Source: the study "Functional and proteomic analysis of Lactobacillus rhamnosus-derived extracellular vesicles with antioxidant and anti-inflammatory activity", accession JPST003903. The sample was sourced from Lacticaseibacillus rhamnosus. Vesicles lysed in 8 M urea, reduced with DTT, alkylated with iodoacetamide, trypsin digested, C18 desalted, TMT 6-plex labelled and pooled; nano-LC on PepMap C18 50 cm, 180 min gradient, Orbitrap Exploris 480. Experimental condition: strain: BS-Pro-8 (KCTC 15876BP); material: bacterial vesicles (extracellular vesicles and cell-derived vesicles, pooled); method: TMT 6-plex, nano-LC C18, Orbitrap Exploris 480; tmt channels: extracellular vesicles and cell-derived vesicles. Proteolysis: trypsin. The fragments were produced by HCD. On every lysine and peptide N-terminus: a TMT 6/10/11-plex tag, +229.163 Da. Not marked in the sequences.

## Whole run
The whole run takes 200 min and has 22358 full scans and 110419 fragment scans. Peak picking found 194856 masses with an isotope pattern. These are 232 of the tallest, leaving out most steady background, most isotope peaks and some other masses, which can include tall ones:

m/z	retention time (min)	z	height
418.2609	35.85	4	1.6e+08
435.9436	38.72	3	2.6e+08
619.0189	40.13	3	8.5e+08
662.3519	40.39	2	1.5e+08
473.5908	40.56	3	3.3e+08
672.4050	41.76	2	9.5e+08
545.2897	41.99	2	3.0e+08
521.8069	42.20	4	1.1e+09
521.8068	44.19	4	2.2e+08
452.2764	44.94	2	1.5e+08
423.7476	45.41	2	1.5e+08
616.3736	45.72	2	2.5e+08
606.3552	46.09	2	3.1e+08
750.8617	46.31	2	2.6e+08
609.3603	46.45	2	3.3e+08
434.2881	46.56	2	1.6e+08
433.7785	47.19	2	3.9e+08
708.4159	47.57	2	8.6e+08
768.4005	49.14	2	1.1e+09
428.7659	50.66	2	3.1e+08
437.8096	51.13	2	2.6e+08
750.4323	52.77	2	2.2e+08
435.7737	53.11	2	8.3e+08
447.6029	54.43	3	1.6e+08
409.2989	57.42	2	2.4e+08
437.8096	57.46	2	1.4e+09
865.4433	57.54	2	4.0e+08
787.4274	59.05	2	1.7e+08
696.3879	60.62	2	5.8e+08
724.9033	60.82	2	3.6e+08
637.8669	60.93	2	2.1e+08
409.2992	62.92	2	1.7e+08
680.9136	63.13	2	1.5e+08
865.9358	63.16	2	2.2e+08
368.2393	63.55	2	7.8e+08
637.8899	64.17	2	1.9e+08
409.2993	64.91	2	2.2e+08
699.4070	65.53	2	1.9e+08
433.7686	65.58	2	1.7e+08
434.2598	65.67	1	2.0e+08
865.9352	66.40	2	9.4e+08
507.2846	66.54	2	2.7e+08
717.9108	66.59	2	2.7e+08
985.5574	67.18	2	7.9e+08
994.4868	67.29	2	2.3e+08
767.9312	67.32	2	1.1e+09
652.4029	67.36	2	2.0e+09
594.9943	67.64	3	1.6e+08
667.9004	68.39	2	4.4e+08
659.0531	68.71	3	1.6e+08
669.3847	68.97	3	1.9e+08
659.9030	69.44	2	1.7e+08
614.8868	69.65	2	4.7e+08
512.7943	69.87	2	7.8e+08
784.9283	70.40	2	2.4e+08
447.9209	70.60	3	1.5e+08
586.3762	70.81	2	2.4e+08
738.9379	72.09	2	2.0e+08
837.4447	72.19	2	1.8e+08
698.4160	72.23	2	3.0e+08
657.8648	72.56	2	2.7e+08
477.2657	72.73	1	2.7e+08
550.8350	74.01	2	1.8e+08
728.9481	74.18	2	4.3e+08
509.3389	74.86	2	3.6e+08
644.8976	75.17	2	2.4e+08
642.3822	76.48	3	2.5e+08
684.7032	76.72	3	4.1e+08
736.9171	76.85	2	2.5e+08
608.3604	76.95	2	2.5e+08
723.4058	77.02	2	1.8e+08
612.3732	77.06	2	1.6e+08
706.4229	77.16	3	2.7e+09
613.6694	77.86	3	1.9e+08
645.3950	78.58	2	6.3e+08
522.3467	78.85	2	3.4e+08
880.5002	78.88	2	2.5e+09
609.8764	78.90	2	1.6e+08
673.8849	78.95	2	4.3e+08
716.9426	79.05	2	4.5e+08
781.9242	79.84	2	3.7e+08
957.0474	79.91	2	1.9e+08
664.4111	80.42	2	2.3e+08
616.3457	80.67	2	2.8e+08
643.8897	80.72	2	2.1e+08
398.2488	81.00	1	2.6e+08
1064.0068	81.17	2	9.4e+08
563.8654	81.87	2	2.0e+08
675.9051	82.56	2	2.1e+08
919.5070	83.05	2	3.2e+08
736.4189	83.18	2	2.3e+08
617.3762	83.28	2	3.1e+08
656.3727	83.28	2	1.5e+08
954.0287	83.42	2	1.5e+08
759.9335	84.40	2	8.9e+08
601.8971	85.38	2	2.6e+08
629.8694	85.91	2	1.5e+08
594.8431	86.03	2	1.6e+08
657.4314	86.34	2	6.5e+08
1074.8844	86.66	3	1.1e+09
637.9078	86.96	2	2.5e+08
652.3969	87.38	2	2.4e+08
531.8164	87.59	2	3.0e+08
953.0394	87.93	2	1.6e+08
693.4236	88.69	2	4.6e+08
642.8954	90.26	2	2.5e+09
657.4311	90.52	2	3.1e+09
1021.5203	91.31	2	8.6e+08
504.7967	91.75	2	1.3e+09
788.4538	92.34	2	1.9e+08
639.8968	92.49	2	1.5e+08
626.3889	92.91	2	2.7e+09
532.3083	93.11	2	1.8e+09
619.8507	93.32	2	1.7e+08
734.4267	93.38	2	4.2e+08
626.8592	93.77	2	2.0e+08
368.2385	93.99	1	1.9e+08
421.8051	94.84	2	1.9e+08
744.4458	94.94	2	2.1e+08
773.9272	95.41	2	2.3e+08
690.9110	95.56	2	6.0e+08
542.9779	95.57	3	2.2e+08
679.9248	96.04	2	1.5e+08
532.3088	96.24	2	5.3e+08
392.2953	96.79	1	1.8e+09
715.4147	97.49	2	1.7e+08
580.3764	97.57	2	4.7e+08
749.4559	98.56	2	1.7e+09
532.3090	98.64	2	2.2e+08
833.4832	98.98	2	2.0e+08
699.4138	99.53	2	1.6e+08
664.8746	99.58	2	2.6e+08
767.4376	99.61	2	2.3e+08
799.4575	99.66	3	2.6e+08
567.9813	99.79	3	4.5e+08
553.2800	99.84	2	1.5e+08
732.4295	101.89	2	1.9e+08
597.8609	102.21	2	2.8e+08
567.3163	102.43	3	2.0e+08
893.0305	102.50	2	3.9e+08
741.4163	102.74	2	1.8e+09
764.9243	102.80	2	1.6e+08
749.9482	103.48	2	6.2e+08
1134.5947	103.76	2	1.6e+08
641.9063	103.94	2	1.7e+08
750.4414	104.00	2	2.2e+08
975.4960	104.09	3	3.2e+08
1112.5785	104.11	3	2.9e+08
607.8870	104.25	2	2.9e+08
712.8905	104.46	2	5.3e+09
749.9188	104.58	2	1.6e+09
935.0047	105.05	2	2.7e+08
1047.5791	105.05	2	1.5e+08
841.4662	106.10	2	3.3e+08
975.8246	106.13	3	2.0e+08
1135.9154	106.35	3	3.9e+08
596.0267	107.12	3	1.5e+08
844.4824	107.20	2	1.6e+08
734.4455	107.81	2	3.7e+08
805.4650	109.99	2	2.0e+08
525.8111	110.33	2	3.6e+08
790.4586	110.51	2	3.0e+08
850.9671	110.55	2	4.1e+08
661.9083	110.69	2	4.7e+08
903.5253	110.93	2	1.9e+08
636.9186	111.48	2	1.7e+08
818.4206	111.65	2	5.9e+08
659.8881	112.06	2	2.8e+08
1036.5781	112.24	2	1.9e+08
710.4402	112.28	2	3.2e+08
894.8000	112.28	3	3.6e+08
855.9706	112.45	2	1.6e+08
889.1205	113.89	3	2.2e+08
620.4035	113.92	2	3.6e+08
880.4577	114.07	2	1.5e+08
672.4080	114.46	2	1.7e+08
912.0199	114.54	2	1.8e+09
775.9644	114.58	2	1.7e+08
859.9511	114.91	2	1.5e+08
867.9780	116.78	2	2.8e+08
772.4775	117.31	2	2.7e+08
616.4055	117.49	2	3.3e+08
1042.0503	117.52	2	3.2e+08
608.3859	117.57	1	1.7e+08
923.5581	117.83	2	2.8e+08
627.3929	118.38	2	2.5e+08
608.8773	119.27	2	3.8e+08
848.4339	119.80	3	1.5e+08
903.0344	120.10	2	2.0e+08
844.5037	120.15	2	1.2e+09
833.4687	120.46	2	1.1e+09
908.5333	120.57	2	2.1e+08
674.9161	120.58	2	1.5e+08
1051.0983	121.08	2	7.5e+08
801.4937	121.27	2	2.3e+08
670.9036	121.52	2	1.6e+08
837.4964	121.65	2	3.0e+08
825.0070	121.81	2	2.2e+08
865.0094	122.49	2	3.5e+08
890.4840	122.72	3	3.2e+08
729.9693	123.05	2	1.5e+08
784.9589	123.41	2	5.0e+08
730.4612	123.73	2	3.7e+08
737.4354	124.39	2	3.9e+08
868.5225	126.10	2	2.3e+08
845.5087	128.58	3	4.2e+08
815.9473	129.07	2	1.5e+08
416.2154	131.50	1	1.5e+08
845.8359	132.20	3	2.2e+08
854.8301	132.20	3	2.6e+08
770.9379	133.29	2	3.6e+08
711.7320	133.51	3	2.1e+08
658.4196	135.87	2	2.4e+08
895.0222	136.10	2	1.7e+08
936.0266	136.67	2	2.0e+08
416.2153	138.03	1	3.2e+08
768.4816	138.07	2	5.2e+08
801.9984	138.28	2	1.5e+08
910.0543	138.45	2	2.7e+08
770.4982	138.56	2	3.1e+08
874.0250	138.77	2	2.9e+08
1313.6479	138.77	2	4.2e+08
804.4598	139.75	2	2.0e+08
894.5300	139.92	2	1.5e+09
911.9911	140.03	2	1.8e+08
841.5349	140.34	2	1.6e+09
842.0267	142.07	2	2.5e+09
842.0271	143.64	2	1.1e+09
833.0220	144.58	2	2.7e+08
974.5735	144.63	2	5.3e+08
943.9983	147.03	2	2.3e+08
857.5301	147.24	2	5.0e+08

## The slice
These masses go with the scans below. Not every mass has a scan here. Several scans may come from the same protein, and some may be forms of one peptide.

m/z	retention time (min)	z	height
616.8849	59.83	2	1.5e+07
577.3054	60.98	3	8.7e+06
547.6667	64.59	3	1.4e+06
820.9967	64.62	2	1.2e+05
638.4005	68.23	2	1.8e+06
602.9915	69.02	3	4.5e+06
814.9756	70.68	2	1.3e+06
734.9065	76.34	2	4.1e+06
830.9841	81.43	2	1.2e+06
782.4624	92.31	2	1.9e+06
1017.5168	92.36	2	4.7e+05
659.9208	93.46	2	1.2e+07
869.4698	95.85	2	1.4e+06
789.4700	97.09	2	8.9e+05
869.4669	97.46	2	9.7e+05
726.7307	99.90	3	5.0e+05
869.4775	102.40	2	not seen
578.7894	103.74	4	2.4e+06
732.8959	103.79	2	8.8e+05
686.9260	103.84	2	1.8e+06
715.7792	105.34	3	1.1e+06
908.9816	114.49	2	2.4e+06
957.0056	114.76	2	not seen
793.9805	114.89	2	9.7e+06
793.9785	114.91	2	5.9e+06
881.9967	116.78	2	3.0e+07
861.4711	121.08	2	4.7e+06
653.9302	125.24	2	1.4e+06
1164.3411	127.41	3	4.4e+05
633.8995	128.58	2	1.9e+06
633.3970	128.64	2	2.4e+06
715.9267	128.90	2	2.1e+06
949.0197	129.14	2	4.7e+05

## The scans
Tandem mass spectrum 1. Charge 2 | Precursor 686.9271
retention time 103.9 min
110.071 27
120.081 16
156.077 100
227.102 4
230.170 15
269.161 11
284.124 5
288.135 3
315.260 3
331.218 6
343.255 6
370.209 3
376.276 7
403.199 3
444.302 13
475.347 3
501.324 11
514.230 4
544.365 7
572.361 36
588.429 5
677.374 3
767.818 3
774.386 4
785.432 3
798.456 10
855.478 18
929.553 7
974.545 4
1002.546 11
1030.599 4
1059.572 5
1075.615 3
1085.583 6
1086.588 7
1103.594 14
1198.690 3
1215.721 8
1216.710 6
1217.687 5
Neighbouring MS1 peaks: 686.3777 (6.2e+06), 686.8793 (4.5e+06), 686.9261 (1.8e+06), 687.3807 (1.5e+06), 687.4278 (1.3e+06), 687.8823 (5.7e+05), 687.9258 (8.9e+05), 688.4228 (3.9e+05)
Sequence: ITPEDIVK (prob. 0.90)
Matched peaks:
ion	m/z
intact tag	230.170
b2	444.302
y1	376.276
y6	929.553
b1	343.255
y3	588.429
y7	1030.599
a1	315.260
y2	475.347
b5	785.432

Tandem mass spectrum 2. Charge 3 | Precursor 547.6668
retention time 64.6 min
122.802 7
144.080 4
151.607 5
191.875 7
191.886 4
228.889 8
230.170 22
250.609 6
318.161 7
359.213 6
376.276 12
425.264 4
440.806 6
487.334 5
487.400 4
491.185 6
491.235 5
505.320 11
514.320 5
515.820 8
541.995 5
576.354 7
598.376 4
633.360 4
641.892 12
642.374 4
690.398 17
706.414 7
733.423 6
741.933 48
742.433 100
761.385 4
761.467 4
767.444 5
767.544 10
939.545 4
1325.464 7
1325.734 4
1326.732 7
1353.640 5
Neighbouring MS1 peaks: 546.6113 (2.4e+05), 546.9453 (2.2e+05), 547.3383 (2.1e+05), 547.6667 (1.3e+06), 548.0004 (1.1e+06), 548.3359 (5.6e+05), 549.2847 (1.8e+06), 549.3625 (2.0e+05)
Sequence: ESVSEFKK (prob. 0.99)
Matched peaks:
ion	m/z
intact tag	230.170
y1	376.276
y7(2+)	641.892
y3(2+)	440.806
b1	359.213
p-17(3+)	541.995
b7(2+)	633.360
y6(2+)	598.376
b5	761.385

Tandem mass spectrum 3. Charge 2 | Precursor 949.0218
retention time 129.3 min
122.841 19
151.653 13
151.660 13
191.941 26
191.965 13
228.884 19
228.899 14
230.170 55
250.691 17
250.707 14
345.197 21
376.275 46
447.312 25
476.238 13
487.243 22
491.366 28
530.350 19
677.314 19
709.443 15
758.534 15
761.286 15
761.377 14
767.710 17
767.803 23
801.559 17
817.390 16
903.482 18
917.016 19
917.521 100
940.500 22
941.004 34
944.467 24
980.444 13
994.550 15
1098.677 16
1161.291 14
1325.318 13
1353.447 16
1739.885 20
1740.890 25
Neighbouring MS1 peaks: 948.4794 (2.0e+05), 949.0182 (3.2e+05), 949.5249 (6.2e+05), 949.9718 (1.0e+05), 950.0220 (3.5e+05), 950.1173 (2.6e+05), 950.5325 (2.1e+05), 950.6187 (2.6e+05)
Sequence: MDSNILTAFNQGK (prob. 0.90)
Matched peaks:
ion	m/z
intact tag	230.170
y1	376.275
p-17(2+) iso1	941.004
p-17(2+)	940.500
b4	677.314
b6	903.482
y7	994.550
b2	476.238

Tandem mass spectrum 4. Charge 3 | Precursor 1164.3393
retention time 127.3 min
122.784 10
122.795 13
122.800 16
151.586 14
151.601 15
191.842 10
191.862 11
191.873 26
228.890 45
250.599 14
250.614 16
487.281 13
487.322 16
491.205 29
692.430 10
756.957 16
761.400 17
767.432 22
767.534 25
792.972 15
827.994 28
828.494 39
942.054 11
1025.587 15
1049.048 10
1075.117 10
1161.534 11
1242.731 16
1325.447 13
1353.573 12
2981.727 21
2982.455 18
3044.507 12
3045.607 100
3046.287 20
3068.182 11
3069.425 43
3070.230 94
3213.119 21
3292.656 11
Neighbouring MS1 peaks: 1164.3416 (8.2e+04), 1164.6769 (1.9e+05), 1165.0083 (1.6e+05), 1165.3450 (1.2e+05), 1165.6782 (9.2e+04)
Sequence: LSETAKPVVEAAPEPAVTPQLEQLSAK (prob. 0.60) or something else (prob. 0.40)
Matched peaks:
ion	m/z
b12(2+) iso1	828.494
b12(2+)	827.994
b10(2+)	756.957
y9	1242.731
b9(2+)	692.430

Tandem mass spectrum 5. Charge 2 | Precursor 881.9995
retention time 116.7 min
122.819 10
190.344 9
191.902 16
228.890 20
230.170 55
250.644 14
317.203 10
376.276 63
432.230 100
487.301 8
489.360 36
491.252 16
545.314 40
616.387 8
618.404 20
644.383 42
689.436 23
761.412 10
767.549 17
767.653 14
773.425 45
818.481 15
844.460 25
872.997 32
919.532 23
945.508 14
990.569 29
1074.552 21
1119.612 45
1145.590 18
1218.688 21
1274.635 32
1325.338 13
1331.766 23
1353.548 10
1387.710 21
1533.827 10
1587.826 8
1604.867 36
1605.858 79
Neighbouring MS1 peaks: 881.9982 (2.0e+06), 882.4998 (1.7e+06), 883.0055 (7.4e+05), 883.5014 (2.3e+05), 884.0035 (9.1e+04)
Sequence: SDLVEATEAEIK (prob. 0.99)
Matched peaks:
ion	m/z
b2	432.230
y1	376.276
intact tag	230.170
b5	773.425
y8	1119.612
b4	644.383
b3	545.314
y2	489.360
b10	1274.635
p-18(2+)	872.997
y7	990.569
b6	844.460
y6	919.532
y4	689.436
y10	1331.766
y9	1218.688
b8	1074.552
b11	1387.710
y3	618.404
b9	1145.590
y5	818.481
b7	945.508
b1	317.203
a4	616.387

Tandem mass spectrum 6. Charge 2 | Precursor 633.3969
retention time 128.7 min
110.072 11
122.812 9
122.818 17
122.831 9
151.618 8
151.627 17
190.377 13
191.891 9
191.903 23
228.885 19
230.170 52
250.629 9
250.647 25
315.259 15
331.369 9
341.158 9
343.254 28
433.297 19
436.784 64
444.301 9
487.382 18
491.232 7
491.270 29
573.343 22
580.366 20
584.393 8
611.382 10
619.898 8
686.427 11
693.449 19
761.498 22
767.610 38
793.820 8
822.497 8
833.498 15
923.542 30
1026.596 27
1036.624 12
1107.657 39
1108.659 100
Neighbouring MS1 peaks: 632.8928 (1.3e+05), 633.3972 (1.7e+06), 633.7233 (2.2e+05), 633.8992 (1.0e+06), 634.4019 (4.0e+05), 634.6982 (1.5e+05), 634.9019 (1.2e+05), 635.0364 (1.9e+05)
Sequence: LTELFGK (prob. 0.99)
Matched peaks:
ion	m/z
intact tag	230.170
y6	923.542
b1	343.254
b3	573.343
y3	580.366
y4	693.449
y2	433.297
a1	315.259
b5	833.498
b4	686.427
b2	444.301
y5	822.497

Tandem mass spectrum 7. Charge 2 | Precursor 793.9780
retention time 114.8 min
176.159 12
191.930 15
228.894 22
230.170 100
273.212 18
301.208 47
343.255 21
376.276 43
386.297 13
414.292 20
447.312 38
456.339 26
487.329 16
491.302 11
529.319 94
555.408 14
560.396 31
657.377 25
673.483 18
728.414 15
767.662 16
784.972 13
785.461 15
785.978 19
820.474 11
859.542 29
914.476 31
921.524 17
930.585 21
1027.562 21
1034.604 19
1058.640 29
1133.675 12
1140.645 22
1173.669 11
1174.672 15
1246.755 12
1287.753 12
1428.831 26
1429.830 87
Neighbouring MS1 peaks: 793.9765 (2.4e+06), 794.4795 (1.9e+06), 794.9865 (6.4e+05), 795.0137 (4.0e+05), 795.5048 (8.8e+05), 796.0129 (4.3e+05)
Sequence: ALDQAGELLAK (prob. 0.99)
Matched peaks:
ion	m/z
intact tag	230.170
b3	529.319
b1	301.208
y1	376.276
y2	447.312
b7	914.476
y3	560.396
y6	859.542
y8	1058.640
b4	657.377
b9	1140.645
y7	930.585
b8	1027.562
b2	414.292
y4	673.483
a1	273.212
y9 iso1	1174.672
p-17(2+)	785.461
b5	728.414
p-18(2+)	784.972
a2	386.297
y9	1173.669

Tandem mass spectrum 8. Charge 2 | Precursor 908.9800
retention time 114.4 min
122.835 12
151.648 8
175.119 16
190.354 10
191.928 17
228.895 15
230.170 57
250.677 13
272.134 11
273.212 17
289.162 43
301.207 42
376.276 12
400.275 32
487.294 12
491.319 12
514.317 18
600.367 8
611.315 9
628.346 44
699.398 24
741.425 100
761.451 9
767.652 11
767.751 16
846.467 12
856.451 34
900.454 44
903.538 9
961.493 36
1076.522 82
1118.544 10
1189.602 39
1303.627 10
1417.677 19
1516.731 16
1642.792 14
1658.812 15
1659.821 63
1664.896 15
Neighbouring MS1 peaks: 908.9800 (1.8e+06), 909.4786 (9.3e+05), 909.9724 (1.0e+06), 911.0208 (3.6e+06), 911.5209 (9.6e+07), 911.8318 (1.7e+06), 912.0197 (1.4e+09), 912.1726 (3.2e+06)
Sequence: AVNNAFDDLPLENR (prob. 0.99)
Matched peaks:
ion	m/z
y6	741.425
b8	1076.522
intact tag	230.170
y5	628.346
p-17(2+)	900.454
y2	289.162
b1	301.207
b9	1189.602
b7	961.493
y7	856.451
b2	400.275
b5	699.398
y12	1417.677
b3	514.317
a1	273.212
y1	175.119
y13	1516.731
b6	846.467
y2-17	272.134
y9	1118.544
y11	1303.627
y5-17	611.315

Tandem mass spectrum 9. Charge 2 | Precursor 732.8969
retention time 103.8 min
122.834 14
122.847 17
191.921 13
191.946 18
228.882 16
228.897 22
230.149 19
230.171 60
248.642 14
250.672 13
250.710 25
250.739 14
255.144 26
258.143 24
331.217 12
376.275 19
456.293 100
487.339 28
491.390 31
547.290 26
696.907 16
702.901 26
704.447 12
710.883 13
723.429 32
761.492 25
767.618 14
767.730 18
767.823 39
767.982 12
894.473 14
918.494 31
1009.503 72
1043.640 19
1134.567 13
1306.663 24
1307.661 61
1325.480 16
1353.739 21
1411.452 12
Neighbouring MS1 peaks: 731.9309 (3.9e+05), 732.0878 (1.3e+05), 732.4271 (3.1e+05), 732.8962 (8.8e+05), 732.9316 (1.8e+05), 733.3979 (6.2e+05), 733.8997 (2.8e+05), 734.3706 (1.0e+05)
Sequence: TTDTFVDLAPR (prob. 0.45) or something else (prob. 0.55)
Matched peaks:
ion	m/z
y4	456.293
b7	1009.503
intact tag	230.171
y8	918.494
y2-17	255.144
b3	547.290
b6	894.473
y10	1134.567
b1	331.217

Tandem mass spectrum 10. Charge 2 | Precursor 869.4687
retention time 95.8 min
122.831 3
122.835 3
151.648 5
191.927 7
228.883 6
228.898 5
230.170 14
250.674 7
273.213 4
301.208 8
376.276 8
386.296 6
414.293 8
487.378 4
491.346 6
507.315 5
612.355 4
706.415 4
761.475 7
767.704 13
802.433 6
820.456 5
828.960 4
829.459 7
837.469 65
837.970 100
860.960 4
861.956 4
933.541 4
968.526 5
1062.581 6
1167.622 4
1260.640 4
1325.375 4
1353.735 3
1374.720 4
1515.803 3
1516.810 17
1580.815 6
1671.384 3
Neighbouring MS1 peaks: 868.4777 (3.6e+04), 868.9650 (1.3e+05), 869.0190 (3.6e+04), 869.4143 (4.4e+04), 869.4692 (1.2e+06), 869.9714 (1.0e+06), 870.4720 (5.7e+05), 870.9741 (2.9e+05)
Sequence: ALM(ox)DELNAQMK (prob. 0.99)
Matched peaks:
ion	m/z
p-64(2+) iso1	837.970
p-64(2+)	837.469
intact tag	230.170
b1	301.208
y1	376.276
b2	414.293
a2	386.296
y7	1062.581
y5	820.456
y2	507.315
b7-64	968.526
y4	706.415
b4-64	612.355
b9-64	1167.622
a1	273.213
y6	933.541
y9-64	1260.640
p-17(2+)	860.960

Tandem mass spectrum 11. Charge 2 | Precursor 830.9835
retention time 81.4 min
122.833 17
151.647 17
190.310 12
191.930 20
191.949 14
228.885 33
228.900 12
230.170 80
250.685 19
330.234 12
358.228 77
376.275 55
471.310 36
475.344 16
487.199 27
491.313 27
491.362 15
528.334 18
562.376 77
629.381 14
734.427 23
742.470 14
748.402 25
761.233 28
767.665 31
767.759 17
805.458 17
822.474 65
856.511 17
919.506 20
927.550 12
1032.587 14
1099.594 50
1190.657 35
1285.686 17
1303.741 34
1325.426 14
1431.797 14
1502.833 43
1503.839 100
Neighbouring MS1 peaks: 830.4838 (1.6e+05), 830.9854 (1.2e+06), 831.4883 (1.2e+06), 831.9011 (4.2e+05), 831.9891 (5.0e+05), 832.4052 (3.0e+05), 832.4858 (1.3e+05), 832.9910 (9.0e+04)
Sequence: QLGTLNAGDSVK (prob. 0.99)
Matched peaks:
ion	m/z
intact tag	230.170
y3	562.376
b1	358.228
p-17(2+)	822.474
y1	376.275
b9	1099.594
b2	471.310
y10	1190.657
y11	1303.741
y5	734.427
y7	919.506
b3	528.334
y6	805.458
b6	856.511
b11	1285.686
y2	475.344
b5	742.470
y8	1032.587
b4	629.381
a1	330.234
b7	927.550

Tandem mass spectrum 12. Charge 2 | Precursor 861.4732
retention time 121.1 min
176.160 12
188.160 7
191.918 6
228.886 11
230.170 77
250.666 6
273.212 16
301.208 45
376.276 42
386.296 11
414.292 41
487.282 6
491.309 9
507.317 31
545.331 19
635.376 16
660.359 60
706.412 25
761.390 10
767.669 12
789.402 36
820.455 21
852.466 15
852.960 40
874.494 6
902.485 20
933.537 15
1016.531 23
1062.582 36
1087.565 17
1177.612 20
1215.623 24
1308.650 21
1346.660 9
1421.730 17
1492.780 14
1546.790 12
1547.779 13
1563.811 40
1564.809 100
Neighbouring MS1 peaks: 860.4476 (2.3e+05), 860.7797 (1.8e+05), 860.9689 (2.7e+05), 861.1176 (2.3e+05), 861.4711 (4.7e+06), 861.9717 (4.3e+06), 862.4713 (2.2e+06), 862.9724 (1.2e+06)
Against scan 10, the neutral mass is about 15.99 Da lighter. The peaks in common include that scan's b1, b2, y1, y2, y4, y5, y6 and y7.
Sequence: ALMDELNAQMK (prob. 0.99)
Matched peaks:
ion	m/z
intact tag	230.170
b4	660.359
b1	301.208
y1	376.276
b2	414.292
p-17(2+)	852.960
b5	789.402
y7	1062.582
y2	507.317
y4	706.412
b9	1215.623
b7	1016.531
y9	1308.650
y5	820.455
b6	902.485
y8	1177.612
b3	545.331
y10	1421.730
b8	1087.565
a1	273.212
y3	635.376
p-18(2+)	852.466
y6	933.537
a2	386.296
b10	1346.660
a6	874.494

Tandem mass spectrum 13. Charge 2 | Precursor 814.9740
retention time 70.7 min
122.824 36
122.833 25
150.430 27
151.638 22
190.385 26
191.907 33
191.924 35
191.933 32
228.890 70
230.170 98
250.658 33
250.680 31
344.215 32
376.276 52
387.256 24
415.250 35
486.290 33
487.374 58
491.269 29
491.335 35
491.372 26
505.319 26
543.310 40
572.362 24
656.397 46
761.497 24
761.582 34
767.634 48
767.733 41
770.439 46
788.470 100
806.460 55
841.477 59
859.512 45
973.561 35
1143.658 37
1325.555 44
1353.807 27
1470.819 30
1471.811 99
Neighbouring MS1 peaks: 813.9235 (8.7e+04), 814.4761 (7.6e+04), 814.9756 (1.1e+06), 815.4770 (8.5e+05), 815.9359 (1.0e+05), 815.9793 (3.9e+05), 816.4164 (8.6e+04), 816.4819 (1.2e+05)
Sequence: NAAGINAPSVEK (prob. 0.99)
Matched peaks:
ion	m/z
y5	788.470
intact tag	230.170
b7	841.477
p-17(2+)	806.460
y1	376.276
b5	656.397
b6	770.439
y6	859.512
b4	543.310
y9	1143.658
y7	973.561
b2	415.250
b3	486.290
b1	344.215
y2	505.319
a2	387.256

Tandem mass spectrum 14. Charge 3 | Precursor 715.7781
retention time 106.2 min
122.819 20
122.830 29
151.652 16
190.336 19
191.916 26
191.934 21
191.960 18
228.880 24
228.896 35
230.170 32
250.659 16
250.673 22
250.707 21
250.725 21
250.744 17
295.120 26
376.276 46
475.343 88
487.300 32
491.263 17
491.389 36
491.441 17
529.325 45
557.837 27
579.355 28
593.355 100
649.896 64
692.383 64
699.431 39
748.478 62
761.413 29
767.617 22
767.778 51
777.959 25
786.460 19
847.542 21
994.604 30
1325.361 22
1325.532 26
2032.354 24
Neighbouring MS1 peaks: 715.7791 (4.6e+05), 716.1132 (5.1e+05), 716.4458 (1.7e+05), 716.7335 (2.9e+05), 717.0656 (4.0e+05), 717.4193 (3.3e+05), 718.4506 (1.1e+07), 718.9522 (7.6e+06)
Sequence: VKGQADGALVSSVVK (prob. 0.99)
Matched peaks:
ion	m/z
b8(2+)	593.355
y2	475.343
b9(2+)	649.896
y5	748.478
y1	376.276
b6(2+)	529.325
b10(2+)	699.431
intact tag	230.170
b7(2+)	557.837
y6	847.542
b12(2+)	786.460

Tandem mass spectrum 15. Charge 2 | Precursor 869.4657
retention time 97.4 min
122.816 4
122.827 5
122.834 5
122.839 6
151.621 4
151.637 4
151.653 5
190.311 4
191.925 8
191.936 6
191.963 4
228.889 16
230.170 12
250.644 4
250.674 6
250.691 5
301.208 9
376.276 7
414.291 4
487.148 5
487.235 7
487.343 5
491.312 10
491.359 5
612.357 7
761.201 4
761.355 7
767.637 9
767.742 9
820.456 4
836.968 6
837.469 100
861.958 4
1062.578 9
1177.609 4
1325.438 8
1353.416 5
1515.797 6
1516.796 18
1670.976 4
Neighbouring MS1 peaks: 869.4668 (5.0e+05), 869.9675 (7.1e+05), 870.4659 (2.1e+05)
Same precursor as scan 10, but 2 min later. Shared peaks include scan 10's b1, b2, y1, y5 and y7.
Sequence: ALM(ox)DELNAQMK (prob. 0.90)
Matched peaks:
ion	m/z
p-64(2+)	837.469
intact tag	230.170
b1	301.208
y7	1062.578
b4-64	612.357
y1	376.276
y8	1177.609
b2	414.291
y5	820.456

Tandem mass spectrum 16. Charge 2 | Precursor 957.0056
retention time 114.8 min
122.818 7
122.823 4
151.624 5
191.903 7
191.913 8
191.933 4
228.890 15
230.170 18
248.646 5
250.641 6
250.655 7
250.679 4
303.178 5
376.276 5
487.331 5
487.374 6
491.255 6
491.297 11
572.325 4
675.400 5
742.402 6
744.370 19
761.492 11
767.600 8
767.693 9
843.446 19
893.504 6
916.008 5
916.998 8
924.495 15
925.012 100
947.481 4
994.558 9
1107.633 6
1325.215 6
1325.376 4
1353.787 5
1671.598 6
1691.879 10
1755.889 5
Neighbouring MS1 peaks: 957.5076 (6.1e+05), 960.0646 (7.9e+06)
Sequence: M(ox)DSNILTAFNQGK (prob. 0.90)
Matched peaks:
ion	m/z
p-64(2+)	925.012
intact tag	230.170
y7	994.558
y6	893.504
y8	1107.633
y1	376.276
y4	675.400

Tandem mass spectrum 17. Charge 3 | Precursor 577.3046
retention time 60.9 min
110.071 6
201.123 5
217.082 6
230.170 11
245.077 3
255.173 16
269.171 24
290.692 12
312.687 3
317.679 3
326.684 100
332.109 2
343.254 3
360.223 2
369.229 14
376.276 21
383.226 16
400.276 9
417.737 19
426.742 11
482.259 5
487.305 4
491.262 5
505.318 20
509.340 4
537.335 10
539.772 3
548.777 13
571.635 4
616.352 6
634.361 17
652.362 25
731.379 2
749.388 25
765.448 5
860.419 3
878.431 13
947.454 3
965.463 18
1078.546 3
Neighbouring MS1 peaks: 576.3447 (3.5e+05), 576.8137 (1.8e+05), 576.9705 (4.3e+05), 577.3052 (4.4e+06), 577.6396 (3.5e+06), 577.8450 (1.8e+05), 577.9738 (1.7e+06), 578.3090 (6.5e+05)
Sequence: LGHDLSEDEEK (prob. 0.99)
Matched peaks:
ion	m/z
b4(2+)	326.684
b4	652.362
y4	749.388
b3(2+)	269.171
y1	376.276
y2	505.318
b6-18(2+)	417.737
y6	965.463
y3	634.361
b5(2+)	383.226
b8(2+)	548.777
y5	878.431
intact tag	230.170
b6(2+)	426.742
b3	537.335
b2	400.276
imm(H)	110.071
y3-18	616.352
int. SE	217.082
b5	765.448
int. LS	201.123
b7(2+)	491.262
b7-18(2+)	482.259
y2-18	487.305
a3	509.340
p-17(3+)	571.635
y6-18	947.454
y5-18	860.419
y7(2+)	539.772
int. ED	245.077
y7	1078.546
b1	343.254
y4-18	731.379
int. SED	332.109

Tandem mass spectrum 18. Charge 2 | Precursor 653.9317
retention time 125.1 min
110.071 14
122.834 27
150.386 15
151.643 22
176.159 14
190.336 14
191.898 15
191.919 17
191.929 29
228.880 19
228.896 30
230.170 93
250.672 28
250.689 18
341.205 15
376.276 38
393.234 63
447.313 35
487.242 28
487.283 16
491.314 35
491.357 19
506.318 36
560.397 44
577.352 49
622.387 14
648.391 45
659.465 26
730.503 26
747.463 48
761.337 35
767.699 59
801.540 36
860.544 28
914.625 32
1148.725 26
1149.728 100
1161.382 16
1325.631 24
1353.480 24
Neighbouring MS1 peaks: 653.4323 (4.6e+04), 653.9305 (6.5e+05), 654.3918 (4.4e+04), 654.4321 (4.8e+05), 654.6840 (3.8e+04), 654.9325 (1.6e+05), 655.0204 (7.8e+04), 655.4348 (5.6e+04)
Sequence: YLAAVLAK (prob. 0.99)
Matched peaks:
ion	m/z
intact tag	230.170
b1	393.234
b3	577.352
b5	747.463
b4	648.391
y3	560.397
y1	376.276
y6	801.540
b2	506.318
y2	447.313
y7	914.625
b6	860.544
y5	730.503
y4	659.465

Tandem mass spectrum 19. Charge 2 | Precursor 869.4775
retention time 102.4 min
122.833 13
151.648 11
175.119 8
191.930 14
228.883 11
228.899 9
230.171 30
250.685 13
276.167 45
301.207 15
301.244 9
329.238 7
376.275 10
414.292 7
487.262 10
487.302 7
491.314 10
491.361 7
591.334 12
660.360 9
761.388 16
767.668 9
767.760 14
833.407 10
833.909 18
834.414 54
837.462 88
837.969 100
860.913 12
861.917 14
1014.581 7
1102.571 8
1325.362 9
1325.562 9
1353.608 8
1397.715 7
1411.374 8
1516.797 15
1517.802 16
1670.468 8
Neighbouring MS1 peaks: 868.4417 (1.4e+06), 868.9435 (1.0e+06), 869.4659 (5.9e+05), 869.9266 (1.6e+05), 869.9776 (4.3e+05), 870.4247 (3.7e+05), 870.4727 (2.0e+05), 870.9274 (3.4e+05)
Same precursor as scan 10, but 7 min later. A modification may sit on another residue here, which would move the fragments between the two sites. The peaks in common include that scan's b1, b2 and y1.
Sequence: ALMDELNAQM(ox)K (prob. 0.85) or something else (prob. 0.15)
Matched peaks:
ion	m/z
intact tag	230.171
b1	301.207
y1	376.275
b4	660.360
b2	414.292
y7-64	1014.581

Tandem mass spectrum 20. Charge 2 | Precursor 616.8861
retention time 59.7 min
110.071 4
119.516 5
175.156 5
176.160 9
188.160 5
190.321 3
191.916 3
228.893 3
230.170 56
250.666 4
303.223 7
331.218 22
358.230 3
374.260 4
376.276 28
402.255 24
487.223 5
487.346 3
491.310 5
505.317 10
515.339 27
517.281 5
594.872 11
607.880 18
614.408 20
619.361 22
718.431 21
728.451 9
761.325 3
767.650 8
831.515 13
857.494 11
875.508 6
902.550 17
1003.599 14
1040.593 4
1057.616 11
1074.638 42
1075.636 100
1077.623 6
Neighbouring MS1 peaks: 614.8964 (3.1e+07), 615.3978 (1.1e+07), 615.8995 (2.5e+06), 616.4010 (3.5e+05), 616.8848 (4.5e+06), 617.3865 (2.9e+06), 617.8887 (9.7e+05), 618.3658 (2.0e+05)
Sequence: TALVNEK (prob. 0.99)
Matched peaks:
ion	m/z
intact tag	230.170
y1	376.276
b3	515.339
b2	402.255
b1	331.218
y3	619.361
y4	718.431
b4	614.408
p-18(2+)	607.880
y6	902.550
y5	831.515
b6	857.494
y2	505.317
b5	728.451
a1	303.223
a2	374.260
a3	487.346

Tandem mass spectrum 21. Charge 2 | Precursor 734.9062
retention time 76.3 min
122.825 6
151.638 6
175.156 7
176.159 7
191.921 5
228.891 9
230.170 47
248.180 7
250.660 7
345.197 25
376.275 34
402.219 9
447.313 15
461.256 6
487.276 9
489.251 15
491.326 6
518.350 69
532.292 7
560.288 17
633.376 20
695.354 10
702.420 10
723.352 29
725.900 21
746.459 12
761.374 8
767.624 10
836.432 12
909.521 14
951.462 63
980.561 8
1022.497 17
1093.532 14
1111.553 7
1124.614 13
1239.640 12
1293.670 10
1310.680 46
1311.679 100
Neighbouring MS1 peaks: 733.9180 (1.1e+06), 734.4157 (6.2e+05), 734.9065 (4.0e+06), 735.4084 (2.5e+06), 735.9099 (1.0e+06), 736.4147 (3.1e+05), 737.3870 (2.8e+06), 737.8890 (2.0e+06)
Sequence: DGSAYLDAAK (prob. 0.99)
Matched peaks:
ion	m/z
y3	518.350
b7	951.462
intact tag	230.170
y1	376.275
b5	723.352
b1	345.197
p-18(2+)	725.900
y4	633.376
b4	560.288
b8	1022.497
y2	447.313
b3	489.251
b9	1093.532
y6	909.521
y9	1124.614
y5	746.459
b6	836.432
a5	695.354
b2	402.219
y7	980.561
a4	532.292
a3	461.256

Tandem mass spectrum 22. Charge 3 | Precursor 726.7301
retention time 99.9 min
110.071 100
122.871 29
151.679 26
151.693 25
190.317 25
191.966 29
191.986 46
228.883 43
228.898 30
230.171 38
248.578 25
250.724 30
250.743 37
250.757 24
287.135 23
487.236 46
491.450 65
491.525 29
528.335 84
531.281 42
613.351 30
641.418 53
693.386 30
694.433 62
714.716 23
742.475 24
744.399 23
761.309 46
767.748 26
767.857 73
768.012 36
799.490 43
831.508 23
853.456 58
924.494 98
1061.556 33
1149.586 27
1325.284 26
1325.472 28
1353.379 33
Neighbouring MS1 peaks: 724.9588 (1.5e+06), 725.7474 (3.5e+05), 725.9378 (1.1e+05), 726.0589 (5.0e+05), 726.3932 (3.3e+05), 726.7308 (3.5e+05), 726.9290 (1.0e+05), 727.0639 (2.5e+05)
Sequence: NALITGQTSHAYLFTGPR isolated at M+2 (prob. 0.85) or something else (prob. 0.15)
Matched peaks:
ion	m/z
imm(H)	110.071
y8	924.494
b3	528.335
y7	853.456
b4	641.418
b6	799.490
y9(2+)	531.281
intact tag	230.171
y9	1061.556
b5	742.475
int. TGQ	287.135

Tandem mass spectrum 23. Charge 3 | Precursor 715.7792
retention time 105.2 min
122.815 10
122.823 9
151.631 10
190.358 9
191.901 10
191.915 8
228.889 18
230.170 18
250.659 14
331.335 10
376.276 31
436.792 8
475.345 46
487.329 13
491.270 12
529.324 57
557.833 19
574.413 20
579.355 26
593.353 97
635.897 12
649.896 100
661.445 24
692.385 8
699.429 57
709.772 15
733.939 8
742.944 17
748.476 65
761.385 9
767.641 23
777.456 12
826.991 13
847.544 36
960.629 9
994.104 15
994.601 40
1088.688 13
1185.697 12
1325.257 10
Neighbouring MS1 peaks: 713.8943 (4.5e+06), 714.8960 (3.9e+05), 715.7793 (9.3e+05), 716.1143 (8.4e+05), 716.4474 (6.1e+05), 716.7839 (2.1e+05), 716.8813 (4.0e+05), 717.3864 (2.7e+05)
The same precursor as scan 14. The peaks in common include that scan's b7(2+), b8(2+), b9(2+), b10(2+), y1, y2, y5 and y6.
Sequence: VKGQADGALVSSVVK (prob. 0.99)
Matched peaks:
ion	m/z
b9(2+)	649.896
b8(2+)	593.353
y5	748.476
b6(2+)	529.324
b10(2+)	699.429
y2	475.345
y6	847.544
y1	376.276
y4	661.445
y3	574.413
b7(2+)	557.833
intact tag	230.170
b11(2+)	742.944
p-18(3+)	709.772
b13-18(2+)	826.991
y9	1088.688
b8	1185.697
b12-18(2+)	777.456
y7	960.629
b11-18(2+)	733.939

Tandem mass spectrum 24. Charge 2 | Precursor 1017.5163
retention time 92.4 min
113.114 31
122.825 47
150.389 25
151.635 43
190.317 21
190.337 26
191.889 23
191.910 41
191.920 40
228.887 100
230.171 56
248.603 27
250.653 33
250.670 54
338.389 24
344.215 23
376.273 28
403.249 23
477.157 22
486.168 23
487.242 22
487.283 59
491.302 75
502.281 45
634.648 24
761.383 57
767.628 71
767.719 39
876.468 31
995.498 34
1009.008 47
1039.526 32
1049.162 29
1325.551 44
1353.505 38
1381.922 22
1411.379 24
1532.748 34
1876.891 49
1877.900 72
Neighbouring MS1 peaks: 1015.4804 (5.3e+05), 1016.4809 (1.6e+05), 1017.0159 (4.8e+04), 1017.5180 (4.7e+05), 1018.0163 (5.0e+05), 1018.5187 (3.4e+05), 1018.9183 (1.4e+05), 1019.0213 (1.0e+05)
Sequence: NSASGFTTYYYSSK (prob. 0.90)
Matched peaks:
ion	m/z
intact tag	230.171
p-17(2+)	1009.008
b3	502.281
y11	1532.748
b8	995.498
y6	1039.526
y5	876.468
y1	376.273
b1	344.215
a2	403.249

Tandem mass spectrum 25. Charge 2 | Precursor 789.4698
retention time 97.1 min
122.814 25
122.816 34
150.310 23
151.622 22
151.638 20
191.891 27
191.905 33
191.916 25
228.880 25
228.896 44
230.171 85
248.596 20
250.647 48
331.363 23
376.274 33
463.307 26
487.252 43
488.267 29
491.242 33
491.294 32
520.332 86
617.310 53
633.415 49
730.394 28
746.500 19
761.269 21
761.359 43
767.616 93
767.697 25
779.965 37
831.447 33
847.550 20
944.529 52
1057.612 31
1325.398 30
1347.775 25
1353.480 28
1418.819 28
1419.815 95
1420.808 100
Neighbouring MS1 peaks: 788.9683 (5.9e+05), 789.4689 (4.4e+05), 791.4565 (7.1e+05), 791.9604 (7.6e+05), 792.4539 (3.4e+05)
Sequence: SGNELTIIGSK isolated at M+1 (prob. 0.99)
Matched peaks:
ion	m/z
y3	520.332
intact tag	230.171
b4	617.310
b7	944.529
y4	633.415
p-18(2+)	779.965
b6	831.447
y1	376.274
b8	1057.612
b3	488.267
b5	730.394
y2	463.307
y6	847.550
y5	746.500

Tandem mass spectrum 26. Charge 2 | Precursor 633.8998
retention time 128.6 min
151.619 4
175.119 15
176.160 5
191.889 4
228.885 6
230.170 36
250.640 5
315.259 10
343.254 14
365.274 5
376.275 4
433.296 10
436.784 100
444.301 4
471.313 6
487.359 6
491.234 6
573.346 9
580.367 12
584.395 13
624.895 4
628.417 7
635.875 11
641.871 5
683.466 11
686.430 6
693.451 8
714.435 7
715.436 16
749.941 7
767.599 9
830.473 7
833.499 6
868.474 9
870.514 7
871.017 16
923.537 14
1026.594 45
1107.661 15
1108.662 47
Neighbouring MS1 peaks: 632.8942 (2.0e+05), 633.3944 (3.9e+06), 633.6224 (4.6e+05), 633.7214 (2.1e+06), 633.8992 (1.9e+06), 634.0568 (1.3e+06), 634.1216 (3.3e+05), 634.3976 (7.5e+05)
Sequence: LTELFGK isolated at M+1 (prob. 0.99)
Matched peaks:
ion	m/z
intact tag	230.170
b1	343.254
y6	923.537
y3	580.367
a1	315.259
y2	433.296
b3	573.346
y4	693.451
b4	686.430
b5	833.499
b2	444.301
y1	376.275

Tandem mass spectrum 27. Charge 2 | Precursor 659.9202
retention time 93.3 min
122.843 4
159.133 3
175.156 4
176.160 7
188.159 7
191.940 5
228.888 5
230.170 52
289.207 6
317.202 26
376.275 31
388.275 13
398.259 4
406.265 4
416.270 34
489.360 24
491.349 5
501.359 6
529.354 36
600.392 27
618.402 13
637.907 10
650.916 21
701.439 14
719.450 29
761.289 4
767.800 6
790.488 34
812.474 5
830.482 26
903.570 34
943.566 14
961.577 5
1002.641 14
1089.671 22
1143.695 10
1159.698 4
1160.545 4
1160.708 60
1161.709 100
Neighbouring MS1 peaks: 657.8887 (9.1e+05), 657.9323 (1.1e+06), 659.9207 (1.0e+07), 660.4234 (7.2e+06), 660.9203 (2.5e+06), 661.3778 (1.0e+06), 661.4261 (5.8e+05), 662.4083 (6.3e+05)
Sequence: SVLATELK (prob. 0.99)
Matched peaks:
ion	m/z
intact tag	230.170
b3	529.354
y6	903.570
b2	416.270
y5	790.488
y1	376.275
y4	719.450
b4	600.392
b1	317.202
b6	830.482
y2	489.360
p-18(2+)	650.916
b7	943.566
b5	701.439
y7	1002.641
a2	388.275
y3	618.402
a3	501.359
a1	289.207
b6-18	812.474
b2-18	398.259

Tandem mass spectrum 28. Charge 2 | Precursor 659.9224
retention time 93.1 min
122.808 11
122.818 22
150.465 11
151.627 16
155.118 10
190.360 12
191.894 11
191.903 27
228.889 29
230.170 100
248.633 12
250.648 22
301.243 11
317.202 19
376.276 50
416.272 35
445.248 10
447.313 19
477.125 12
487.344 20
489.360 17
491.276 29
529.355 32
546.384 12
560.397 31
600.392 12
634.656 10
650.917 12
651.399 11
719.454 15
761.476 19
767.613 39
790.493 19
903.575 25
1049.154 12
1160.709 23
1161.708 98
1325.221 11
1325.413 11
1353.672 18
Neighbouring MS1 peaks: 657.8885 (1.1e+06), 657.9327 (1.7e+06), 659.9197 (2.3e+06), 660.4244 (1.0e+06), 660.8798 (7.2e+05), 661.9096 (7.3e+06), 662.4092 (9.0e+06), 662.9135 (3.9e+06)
Same precursor as scan 27 and at about the same time. The peaks in common include scan 27's b2, b3, b4, y1, y2, y4, y5 and y6.
Sequence: SVLATELK (prob. 0.99)
Matched peaks:
ion	m/z
intact tag	230.170
y1	376.276
b2	416.272
b3	529.355
y6	903.575
b1	317.202
y5	790.493
y2	489.360
y4	719.454
b4	600.392
p-18(2+)	650.917

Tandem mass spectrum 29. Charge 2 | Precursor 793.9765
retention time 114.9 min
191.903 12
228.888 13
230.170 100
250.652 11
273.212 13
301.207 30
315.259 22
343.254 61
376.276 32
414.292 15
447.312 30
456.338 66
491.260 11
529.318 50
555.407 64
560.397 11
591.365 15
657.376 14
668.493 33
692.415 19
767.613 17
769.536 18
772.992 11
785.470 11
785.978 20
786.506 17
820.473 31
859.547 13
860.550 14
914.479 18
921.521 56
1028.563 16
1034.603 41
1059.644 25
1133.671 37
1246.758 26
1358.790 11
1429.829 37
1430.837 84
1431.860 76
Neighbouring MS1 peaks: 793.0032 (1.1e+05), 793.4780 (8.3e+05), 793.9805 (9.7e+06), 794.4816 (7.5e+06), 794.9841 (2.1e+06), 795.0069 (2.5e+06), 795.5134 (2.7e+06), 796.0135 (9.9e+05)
The same precursor as scan 7 and at about the same time. Recurring here: scan 7's b2, b3, b4, b7, y1, y2, y3 and y6.
Sequence: ALDQAGELLAK (prob. 0.99)
Matched peaks:
ion	m/z
intact tag	230.170
b3	529.318
y1	376.276
b1	301.207
y2	447.312
p-17(2+) iso1	785.978
b7	914.479
b2	414.292
b4	657.376
y6 iso1	860.550
a1	273.212
y6	859.547
y3	560.397
p-17(2+)	785.470

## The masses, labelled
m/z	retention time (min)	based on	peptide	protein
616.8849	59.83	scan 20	TALVNEK	GatB/YqeY domain-containing protein (A0A0J6X211)
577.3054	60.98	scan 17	LGHDLSEDEEK	GatB/YqeY domain-containing protein (A0A0J6X211)
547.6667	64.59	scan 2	ESVSEFKK	GatB/YqeY domain-containing protein (A0A0J6X211)
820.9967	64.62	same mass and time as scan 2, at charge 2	ESVSEFKK	GatB/YqeY domain-containing protein (A0A0J6X211)
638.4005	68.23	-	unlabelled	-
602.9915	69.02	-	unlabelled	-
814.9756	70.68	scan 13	NAAGINAPSVEK	N-acetylmuramoyl-L-alanine amidase (A0AAQ2N1I8)
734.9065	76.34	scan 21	DGSAYLDAAK	Tetratricopeptide repeat protein (A0AAP8J3A3)
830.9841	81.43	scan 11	QLGTLNAGDSVK	N-acetylmuramoyl-L-alanine amidase (A0AAQ2N1I8)
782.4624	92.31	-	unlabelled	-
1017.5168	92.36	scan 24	NSASGFTTYYYSSK	N-acetylmuramoyl-L-alanine amidase (A0AAQ2N1I8)
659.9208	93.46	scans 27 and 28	SVLATELK	GatB/YqeY domain-containing protein (A0A0J6X211)
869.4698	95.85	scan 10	ALM(ox)DELNAQMK	GatB/YqeY domain-containing protein (A0A0J6X211)
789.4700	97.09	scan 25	SGNELTIIGSK isolated at M+1	N-acetylmuramoyl-L-alanine amidase (A0AAQ2N1I8)
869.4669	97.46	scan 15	ALM(ox)DELNAQMK	GatB/YqeY domain-containing protein (A0A0J6X211)
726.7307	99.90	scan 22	NALITGQTSHAYLFTGPR isolated at M+2	DNA-directed DNA polymerase (A0AAX0K1T1)
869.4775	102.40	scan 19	ALMDELNAQM(ox)K	GatB/YqeY domain-containing protein (A0A0J6X211)
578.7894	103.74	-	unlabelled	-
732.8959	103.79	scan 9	TTDTFVDLAPR (only a guess)	N-acetylmuramoyl-L-alanine amidase (A0AAQ2N1I8), if the peptide is right
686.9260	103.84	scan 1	ITPEDIVK	DNA-directed DNA polymerase (A0AAX0K1T1)
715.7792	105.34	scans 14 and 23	VKGQADGALVSSVVK	GatB/YqeY domain-containing protein (A0A0J6X211)
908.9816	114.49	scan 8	AVNNAFDDLPLENR	N-acetylmuramoyl-L-alanine amidase (A0AAQ2N1I8)
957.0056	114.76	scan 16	M(ox)DSNILTAFNQGK	Tetratricopeptide repeat protein (A0AAP8J3A3)
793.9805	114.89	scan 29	ALDQAGELLAK	Tetratricopeptide repeat protein (A0AAP8J3A3)
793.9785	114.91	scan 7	ALDQAGELLAK	Tetratricopeptide repeat protein (A0AAP8J3A3)
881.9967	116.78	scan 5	SDLVEATEAEIK	GatB/YqeY domain-containing protein (A0A0J6X211)
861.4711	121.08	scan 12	ALMDELNAQMK	GatB/YqeY domain-containing protein (A0A0J6X211)
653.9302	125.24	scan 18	YLAAVLAK	DNA-directed DNA polymerase (A0AAX0K1T1)
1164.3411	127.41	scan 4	LSETAKPVVEAAPEPAVTPQLEQLSAK (uncertain)	DNA-directed DNA polymerase (A0AAX0K1T1), if the peptide is right
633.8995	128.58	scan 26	LTELFGK isolated at M+1	DNA-directed DNA polymerase (A0AAX0K1T1)
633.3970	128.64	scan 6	LTELFGK	DNA-directed DNA polymerase (A0AAX0K1T1)
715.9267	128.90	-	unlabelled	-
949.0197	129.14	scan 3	MDSNILTAFNQGK	Tetratricopeptide repeat protein (A0AAP8J3A3)

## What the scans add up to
- Scans 1, 6, 18, 22 and 26: 4 peptides of DNA-directed DNA polymerase (BWR10_10825, A0AAX0K1T1). These scans cover residues 30-47, 178-185, 252-259 and 549-555 of its 565 residues. Scan 4 may belong here too.
- Scans 2, 5, 10, 12, 14, 15, 17, 19, 20, 23, 27 and 28: 7 peptides of GatB/YqeY domain-containing protein (BWR10_07330, A0A0J6X211). These scans cover residues 2-12, 31-37, 40-58, 62-69, 73-84 and 129-143 of its 147 residues.
- Scans 3, 7, 16, 21 and 29: 3 peptides of Tetratricopeptide repeat protein (CYJ91_02750, A0AAP8J3A3). These scans cover residues 1-13, 47-57 and 182-191 of its 223 residues.
- Scans 8, 11, 13, 24 and 25: 5 peptides of N-acetylmuramoyl-L-alanine amidase (BWR10_07390, A0AAQ2N1I8). These scans cover residues 61-71, 123-134, 197-208, 345-358 and 366-379 of its 440 residues. Scan 9 may belong here too.